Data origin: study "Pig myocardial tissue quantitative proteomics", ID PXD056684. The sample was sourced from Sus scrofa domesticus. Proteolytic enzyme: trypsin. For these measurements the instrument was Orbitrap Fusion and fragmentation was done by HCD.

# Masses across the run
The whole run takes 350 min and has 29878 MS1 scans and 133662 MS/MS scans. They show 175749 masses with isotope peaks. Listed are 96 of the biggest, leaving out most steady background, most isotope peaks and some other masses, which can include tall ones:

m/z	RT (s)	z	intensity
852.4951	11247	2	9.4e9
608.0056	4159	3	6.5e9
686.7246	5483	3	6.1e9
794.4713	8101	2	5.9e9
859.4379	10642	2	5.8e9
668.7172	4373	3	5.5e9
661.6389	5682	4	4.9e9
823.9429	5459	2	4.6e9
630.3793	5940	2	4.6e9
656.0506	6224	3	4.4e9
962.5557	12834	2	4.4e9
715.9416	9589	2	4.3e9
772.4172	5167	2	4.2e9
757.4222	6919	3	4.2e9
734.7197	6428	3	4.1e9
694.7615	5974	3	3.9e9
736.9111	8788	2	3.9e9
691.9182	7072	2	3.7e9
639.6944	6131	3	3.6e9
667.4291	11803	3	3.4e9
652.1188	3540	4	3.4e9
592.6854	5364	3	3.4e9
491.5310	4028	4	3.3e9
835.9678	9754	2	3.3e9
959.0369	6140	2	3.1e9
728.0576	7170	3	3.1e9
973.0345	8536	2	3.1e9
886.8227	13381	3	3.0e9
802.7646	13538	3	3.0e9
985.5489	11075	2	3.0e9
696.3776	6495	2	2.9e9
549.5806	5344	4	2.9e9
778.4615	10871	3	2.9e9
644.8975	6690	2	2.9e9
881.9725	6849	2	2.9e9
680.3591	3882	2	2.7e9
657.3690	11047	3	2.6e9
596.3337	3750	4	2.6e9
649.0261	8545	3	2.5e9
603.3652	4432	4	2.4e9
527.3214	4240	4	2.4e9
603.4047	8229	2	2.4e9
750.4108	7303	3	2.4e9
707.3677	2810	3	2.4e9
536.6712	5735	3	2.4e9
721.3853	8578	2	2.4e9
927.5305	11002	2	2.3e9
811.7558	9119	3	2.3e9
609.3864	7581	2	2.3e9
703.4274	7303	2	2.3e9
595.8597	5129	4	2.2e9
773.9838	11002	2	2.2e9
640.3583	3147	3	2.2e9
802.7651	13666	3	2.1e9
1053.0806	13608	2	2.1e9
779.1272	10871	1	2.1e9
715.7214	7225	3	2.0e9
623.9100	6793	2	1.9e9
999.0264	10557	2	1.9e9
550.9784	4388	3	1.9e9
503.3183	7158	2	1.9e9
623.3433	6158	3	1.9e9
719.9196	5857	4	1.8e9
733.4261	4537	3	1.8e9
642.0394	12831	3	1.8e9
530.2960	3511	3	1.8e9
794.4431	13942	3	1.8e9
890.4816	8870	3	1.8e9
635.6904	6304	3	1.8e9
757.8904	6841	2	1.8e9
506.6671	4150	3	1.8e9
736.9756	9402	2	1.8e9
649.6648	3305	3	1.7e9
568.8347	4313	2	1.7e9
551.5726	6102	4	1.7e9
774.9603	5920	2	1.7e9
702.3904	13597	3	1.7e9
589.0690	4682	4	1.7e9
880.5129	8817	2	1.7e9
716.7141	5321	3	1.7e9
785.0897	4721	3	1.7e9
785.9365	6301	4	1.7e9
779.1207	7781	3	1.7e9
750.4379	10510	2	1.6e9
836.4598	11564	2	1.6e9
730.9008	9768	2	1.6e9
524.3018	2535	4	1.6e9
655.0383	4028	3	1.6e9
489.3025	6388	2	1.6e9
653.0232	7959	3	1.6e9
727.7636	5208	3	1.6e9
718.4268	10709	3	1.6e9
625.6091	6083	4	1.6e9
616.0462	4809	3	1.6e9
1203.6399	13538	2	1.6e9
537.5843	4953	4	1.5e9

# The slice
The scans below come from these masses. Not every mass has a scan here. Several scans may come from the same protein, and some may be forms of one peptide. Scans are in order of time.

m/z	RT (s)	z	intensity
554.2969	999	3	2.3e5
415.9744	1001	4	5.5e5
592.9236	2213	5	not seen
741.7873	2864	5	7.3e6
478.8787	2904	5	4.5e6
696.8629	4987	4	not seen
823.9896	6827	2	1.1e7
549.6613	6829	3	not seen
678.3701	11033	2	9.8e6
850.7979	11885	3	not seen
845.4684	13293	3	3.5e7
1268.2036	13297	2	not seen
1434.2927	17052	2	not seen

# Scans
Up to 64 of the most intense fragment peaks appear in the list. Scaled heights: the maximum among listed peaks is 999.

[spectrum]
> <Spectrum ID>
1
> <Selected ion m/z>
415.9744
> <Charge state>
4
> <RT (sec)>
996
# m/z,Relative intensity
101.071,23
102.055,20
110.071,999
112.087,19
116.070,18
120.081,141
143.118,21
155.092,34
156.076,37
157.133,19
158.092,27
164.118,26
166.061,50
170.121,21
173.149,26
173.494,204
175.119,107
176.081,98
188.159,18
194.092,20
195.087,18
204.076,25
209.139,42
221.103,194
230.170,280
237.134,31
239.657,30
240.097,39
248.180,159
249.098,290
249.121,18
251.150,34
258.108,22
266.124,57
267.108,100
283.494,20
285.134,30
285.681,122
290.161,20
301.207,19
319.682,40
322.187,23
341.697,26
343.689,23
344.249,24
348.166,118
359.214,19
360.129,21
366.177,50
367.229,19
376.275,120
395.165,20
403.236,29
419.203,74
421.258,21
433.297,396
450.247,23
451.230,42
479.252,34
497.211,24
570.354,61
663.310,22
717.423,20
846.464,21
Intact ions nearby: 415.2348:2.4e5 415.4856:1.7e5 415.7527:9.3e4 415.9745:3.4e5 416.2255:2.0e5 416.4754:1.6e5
Likeliest peptide: EHVALHQEFHGK(+229.16)
Certainty: very high
Matched peaks: 101.071: imm. Q, 102.055: a1, 110.071: imm. H, 120.081: imm. F, 195.087: internal-HG, 209.139: internal-HV-CO, 230.170: whole tag, 237.134: internal-HV, 240.097: internal-QE-H2O, 249.098: b2-H2O, 251.150: internal-LH, 258.108: internal-QE, 266.124: internal-HQ, 267.108: b2, 285.134: internal-FH, 285.681: y3^2+, 322.187: internal-ALH, 348.166: b3-H2O, 359.214: y4^2+, 366.177: b3, 376.275: y1, 395.165: internal-HQE, 419.203: b4-H2O, 421.258: internal-HVAL, 433.297: y2, 450.247: internal-ALHQ, 479.252: y6-NH3^2+, 570.354: y3, 717.423: y4, 846.464: y5

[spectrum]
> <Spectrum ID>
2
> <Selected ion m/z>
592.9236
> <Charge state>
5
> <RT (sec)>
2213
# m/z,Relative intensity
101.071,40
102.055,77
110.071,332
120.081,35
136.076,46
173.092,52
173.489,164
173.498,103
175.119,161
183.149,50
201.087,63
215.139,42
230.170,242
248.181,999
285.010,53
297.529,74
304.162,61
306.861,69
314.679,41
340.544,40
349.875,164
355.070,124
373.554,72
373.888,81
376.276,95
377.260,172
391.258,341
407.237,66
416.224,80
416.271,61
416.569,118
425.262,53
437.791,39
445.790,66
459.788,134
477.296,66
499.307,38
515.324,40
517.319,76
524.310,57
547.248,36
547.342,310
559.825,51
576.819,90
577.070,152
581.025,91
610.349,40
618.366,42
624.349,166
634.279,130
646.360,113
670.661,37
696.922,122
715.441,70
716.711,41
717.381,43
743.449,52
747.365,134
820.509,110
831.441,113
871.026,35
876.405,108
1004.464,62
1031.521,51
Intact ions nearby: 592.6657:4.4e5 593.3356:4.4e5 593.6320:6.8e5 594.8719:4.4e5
Likeliest peptide: (+229.16)-IIRVDHAGEYGANRIYAGQMAVLGR selected as M+1
Certainty: low
Matched peaks: 101.071: imm. Q, 102.055: imm. E, 110.071: imm. H, 136.076: imm. Y, 175.119: y1, 230.170: whole tag, 416.224: y8^2+, 515.324: y5, 646.360: y6, 831.441: y8

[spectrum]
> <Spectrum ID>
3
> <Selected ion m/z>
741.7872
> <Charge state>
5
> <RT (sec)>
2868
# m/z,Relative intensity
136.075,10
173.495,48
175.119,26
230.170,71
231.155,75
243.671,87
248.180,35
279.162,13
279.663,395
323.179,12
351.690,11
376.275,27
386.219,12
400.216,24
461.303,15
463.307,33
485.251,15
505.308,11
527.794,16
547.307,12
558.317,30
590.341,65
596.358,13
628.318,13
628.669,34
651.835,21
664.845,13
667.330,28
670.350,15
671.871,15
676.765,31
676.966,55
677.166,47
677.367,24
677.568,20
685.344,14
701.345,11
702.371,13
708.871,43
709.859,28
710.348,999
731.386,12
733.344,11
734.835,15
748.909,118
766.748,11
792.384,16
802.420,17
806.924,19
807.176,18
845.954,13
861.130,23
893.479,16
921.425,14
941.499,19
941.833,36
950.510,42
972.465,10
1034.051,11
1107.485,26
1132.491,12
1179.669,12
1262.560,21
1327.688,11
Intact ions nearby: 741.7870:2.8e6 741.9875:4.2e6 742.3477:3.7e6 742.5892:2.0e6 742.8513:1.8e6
Likeliest peptide: unknown

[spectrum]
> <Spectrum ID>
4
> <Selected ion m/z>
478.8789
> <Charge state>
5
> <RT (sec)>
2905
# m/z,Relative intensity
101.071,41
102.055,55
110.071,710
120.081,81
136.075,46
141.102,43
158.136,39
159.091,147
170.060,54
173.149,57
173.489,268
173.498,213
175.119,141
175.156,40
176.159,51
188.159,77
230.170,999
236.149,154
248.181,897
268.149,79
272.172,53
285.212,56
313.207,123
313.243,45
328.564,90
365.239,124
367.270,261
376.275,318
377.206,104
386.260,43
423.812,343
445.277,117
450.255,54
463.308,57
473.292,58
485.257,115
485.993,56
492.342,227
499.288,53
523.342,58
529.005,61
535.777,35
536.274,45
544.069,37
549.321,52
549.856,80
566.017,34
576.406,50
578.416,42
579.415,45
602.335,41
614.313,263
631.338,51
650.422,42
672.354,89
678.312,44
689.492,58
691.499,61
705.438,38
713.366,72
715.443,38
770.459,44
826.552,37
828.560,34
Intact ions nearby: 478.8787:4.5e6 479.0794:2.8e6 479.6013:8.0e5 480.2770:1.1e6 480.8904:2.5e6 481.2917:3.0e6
Likeliest peptide: (+229.16)-M(+15.99)WDQEK(+229.16)DHLK(+229.16)K(+229.16)
Certainty: very high
Matched peaks: 101.071: imm. Q, 102.055: imm. E, 110.071: imm. H, 159.091: imm. W, 230.170: whole tag, 328.564: y4^3+, 367.270: y2^2+, 376.275: y1, 377.206: b1, 423.812: y3^2+, 485.993: y6^3+, 492.342: y4^2+, 499.288: b2-CH4SO, 529.005: y7^3+, 549.856: y5^2+, 602.335: internal-EK(+229.16)D, 614.313: b3-CH4SO, 678.312: b3

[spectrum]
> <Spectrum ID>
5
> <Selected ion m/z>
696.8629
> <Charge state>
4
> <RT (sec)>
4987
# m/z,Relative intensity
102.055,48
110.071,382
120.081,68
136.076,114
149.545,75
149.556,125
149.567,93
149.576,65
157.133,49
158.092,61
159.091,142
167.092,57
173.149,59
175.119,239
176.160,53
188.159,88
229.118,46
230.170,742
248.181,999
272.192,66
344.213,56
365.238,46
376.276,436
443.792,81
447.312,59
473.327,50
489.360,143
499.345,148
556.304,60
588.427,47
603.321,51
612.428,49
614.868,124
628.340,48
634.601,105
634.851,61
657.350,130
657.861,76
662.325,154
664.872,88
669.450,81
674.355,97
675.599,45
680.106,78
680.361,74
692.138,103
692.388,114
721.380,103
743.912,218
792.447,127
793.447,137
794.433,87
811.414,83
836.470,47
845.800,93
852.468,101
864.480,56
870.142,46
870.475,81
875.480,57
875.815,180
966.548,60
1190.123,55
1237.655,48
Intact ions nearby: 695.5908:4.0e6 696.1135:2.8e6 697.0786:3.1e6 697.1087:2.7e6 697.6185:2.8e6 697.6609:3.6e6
Likeliest peptide: (+229.16)-AK(+229.16)LDNLDEEWATEHANQVSR
Certainty: high
Matched peaks: 102.055: imm. E, 110.071: imm. H, 158.092: y1-NH3, 159.091: imm. W, 175.119: y1, 230.170: whole tag, 443.792: b4^2+, 603.321: y5, 614.868: b7^2+, 674.355: y6, 743.912: b9^2+, 811.414: y7

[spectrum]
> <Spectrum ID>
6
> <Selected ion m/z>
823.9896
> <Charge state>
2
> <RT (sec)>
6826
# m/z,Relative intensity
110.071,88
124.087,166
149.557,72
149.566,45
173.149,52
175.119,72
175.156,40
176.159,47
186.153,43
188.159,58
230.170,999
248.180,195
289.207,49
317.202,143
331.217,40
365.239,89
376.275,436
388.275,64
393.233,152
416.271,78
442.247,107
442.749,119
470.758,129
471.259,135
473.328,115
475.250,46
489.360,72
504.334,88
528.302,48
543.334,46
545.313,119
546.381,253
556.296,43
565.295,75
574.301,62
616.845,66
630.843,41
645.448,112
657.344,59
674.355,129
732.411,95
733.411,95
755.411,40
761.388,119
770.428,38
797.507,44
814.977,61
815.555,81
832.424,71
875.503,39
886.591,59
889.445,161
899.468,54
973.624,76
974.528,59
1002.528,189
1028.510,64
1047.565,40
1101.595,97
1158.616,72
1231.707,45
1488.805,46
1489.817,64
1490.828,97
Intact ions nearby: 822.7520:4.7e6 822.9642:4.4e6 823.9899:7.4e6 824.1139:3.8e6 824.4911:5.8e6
Likeliest peptide: (+229.16)-SVEESAGLVGLK(+229.16)
Certainty: very high
Matched peaks: 230.170: whole tag, 289.207: a1, 317.202: b1, 376.275: y1, 388.275: a2, 416.271: b2, 489.360: y2, 545.313: b3, 546.381: y3, 645.448: y4, 674.355: b4, 761.388: b5, 814.977: p-H2O^2+, 815.555: y6, 832.424: b6, 886.591: y7, 889.445: b7, 973.624: y8, 1002.528: b8, 1101.595: b9, 1158.616: b10, 1231.707: y10
Likely co-fragmented peptide: (+229.16)-YYTLEEIQK(+229.16)/2 at m/z 822.97, with 504.334: y2, 556.296: b2, 657.344: b3, 770.428: b4, 875.503: y5, 899.468: b5, 1028.510: b6

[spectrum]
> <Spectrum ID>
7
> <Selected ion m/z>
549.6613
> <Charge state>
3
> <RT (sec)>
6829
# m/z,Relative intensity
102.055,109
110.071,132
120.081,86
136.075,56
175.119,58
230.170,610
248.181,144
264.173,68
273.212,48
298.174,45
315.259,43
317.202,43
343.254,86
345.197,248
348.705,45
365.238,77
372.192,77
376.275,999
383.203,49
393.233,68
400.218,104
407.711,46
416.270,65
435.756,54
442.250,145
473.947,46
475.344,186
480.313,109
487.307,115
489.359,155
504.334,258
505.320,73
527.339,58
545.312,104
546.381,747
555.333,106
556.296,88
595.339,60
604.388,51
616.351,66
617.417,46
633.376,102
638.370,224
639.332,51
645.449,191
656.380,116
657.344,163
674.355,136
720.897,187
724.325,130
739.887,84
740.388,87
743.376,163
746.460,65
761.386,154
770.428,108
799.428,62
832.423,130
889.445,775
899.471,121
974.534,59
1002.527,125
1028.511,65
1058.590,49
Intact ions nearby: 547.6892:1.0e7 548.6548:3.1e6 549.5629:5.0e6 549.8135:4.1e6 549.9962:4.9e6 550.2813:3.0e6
The same neutral mass as scan 6, in a different charge state and at about the same time. The peaks in common include scan 6's b5, b6, b7, b8, y1, y2, y3 and y4.
Likeliest peptide: (+229.16)-SVEESAGLVGLK(+229.16)
Certainty: very high
Matched peaks: 102.055: imm. E, 230.170: whole tag, 317.202: b1, 376.275: y1, 416.270: b2, 489.359: y2, 545.312: b3, 546.381: y3, 645.449: y4, 674.355: b4, 743.376: b5-H2O, 761.386: b5, 832.423: b6, 889.445: b7, 974.534: a8, 1002.527: b8
Likely co-fragmented peptide: (+229.16)-YYTLEEIQK(+229.16)/3 at m/z 548.98, with 504.334: y2, 556.296: b2, 617.417: y3, 657.344: b3, 746.460: y4, 770.428: b4, 899.471: b5, 1028.511: b6

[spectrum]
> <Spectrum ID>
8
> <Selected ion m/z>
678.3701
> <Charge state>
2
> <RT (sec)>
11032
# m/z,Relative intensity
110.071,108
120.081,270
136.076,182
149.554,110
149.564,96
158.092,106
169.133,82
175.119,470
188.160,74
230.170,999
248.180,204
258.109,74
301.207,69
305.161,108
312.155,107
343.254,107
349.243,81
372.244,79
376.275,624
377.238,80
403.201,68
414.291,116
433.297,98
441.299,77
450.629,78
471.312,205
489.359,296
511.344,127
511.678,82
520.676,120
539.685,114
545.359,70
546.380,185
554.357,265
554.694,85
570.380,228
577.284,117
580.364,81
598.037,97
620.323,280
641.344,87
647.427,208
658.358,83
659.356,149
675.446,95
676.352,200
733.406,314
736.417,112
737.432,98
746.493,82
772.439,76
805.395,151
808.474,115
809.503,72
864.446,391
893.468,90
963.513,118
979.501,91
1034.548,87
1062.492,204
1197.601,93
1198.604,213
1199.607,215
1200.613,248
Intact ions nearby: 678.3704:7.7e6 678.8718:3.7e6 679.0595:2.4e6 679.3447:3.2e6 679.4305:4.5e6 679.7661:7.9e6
Likeliest peptide: (+229.16)-FNELMVAFR
Certainty: very high
Matched peaks: 120.081: imm. F, 158.092: y1-NH3, 175.119: y1, 230.170: whole tag, 305.161: y2-NH3, 349.243: a1, 377.238: b1, 620.323: b3, 733.406: b4, 736.417: y6, 864.446: b5, 963.513: b6, 979.501: y8, 1034.548: b7

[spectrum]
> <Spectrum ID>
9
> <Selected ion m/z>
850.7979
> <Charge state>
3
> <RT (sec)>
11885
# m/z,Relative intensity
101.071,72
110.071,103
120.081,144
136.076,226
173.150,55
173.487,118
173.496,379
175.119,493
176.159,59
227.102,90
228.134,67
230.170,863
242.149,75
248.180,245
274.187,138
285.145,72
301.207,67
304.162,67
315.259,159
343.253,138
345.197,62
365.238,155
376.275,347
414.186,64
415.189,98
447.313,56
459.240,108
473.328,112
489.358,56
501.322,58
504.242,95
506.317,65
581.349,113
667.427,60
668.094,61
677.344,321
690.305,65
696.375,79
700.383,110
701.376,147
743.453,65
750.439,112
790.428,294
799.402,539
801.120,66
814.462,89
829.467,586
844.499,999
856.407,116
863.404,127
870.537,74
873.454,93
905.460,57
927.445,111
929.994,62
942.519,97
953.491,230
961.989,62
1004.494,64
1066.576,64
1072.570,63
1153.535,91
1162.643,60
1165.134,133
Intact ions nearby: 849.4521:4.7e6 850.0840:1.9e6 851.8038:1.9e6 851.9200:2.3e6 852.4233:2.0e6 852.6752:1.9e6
Likeliest peptide: (+229.16)-LM(+15.99)EEDPAK(+229.16)YEELLQVIR
Certainty: high
Matched peaks: 101.071: imm. Q, 136.076: imm. Y, 175.119: y1, 230.170: whole tag, 315.259: a1, 343.253: b1, 799.402: b5-CH4SO, 829.467: p-CH4SO^3+, 844.499: y12^2+, 863.404: b5, 870.537: y7, 961.989: b12^2+, 1162.643: y9

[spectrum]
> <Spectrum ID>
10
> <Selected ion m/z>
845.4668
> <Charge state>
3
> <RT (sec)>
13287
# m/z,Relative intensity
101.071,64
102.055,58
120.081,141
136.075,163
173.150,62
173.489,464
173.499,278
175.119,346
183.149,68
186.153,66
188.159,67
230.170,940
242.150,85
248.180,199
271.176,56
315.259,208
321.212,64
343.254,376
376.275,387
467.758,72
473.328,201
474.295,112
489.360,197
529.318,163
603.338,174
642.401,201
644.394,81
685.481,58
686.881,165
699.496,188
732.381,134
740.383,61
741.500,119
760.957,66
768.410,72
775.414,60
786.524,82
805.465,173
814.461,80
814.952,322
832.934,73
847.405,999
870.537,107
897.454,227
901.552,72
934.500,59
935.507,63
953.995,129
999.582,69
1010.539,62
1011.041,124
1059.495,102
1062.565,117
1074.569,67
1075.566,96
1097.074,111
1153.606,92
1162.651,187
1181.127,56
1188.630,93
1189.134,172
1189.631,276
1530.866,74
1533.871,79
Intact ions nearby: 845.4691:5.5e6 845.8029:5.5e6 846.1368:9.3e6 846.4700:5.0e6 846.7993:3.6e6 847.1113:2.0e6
Against scan 9, this peptide measures about 15.99 Da lighter. The peaks in common include that scan's b1, y1, y7 and y9. Shifted by that mass, divided by the ion's charge: that scan's b5 to 847.405, b12^2+ to 953.995.
Likeliest peptide: (+229.16)-LMEEDPAK(+229.16)YEELLQVIR
Certainty: very high
Matched peaks: 101.071: imm. Q, 102.055: imm. E, 136.075: imm. Y, 175.119: y1, 230.170: whole tag, 271.176: y2-NH3, 315.259: a1, 343.254: b1, 474.295: b2, 603.338: b3, 686.881: b8^2+, 732.381: b4, 741.500: y6, 768.410: b9^2+, 832.934: b10^2+, 847.405: b5, 870.537: y7, 897.454: b11^2+, 953.995: b12^2+, 999.582: y8, 1010.539: b13^2+, 1011.041: b13^2+ isotope, 1074.569: b14^2+, 1162.651: y9

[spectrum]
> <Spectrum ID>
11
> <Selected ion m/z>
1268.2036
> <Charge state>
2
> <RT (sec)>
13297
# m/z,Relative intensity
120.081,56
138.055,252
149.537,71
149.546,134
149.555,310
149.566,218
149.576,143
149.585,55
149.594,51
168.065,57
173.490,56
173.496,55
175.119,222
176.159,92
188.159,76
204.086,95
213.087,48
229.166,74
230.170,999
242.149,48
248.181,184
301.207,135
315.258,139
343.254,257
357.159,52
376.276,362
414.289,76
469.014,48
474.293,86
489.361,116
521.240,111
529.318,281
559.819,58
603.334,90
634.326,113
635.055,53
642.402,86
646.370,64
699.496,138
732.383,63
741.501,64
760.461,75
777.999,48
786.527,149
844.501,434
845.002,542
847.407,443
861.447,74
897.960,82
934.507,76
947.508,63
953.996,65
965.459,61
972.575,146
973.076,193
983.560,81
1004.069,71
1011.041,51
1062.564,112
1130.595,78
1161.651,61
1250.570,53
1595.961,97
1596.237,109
Likeliest peptide: (+229.16)-LMEEDPAK(+229.16)YEELLQVIR selected as M+1
Certainty: very high
Matched peaks: 175.119: y1, 230.170: whole tag, 315.258: a1, 343.254: b1, 474.293: b2, 603.334: b3, 732.383: b4, 741.501: y6, 760.461: y10^2+, 844.501: y12^2+, 845.002: y12^2+ isotope, 847.407: b5, 947.508: internal-PAK(+229.16)YEE, 953.996: b12^2+

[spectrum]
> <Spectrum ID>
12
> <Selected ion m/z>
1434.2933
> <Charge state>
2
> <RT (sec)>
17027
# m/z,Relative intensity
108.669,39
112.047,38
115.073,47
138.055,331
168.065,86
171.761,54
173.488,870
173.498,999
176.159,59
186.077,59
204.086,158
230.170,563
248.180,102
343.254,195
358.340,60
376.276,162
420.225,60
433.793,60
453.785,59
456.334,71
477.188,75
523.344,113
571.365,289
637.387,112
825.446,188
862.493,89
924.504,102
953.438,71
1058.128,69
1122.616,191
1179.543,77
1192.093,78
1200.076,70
Likeliest peptide: (+229.16)-LLDFGSLSNLQVTQPTVGMNFK(+229.16)
Certainty: high
Matched peaks: 230.170: whole tag, 343.254: b1, 376.276: y1, 456.334: b2, 523.344: y2, 571.365: b3, 637.387: y3, 825.446: y5, 862.493: b6, 1122.616: y8

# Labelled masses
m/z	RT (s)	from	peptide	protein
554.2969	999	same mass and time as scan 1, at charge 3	EHVALHQEFHGK(+229.16)	Protein FMC1 homolog (A0A480XJB3)
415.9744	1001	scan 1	EHVALHQEFHGK(+229.16)	Protein FMC1 homolog (A0A480XJB3)
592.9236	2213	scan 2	(+229.16)-IIRVDHAGEYGANRIYAGQMAVLGR selected as M+1 (uncertain)	5-demethoxyubiquinone hydroxylase, mitochondrial isoform 1 (A0A480KBF1), if the peptide is right
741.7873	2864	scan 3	unassigned	-
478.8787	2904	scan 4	(+229.16)-M(+15.99)WDQEK(+229.16)DHLK(+229.16)K(+229.16)	5-demethoxyubiquinone hydroxylase, mitochondrial isoform 1 (A0A480KBF1)
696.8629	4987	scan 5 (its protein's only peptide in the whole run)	(+229.16)-AK(+229.16)LDNLDEEWATEHANQVSR	ODR4 (rests on one peptide)
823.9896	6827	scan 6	(+229.16)-SVEESAGLVGLK(+229.16)	Protein FMC1 homolog (A0A480XJB3)
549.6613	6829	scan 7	(+229.16)-SVEESAGLVGLK(+229.16)	Protein FMC1 homolog (A0A480XJB3)
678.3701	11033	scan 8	(+229.16)-FNELMVAFR	5-demethoxyubiquinone hydroxylase, mitochondrial isoform 1 (A0A480KBF1)
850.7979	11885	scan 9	(+229.16)-LM(+15.99)EEDPAK(+229.16)YEELLQVIR	5-demethoxyubiquinone hydroxylase, mitochondrial isoform 1 (A0A480KBF1)
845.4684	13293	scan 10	(+229.16)-LMEEDPAK(+229.16)YEELLQVIR	5-demethoxyubiquinone hydroxylase, mitochondrial isoform 1 (A0A480KBF1)
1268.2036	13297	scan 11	(+229.16)-LMEEDPAK(+229.16)YEELLQVIR selected as M+1	5-demethoxyubiquinone hydroxylase, mitochondrial isoform 1 (A0A480KBF1)
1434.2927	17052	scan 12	(+229.16)-LLDFGSLSNLQVTQPTVGMNFK(+229.16)	RPS17

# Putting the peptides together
- Scans 1, 6 and 7: 2 peptides of Protein FMC1 homolog (A0A480XJB3). These scans cover residues 113-124 and 128-139 of its 151 residues.
- Scans 4, 8, 9, 10 and 11: 3 peptides of 5-demethoxyubiquinone hydroxylase, mitochondrial isoform 1 (A0A480KBF1). These scans cover residues 93-112 and 163-179 of its 224 residues. Scan 2 may belong here too.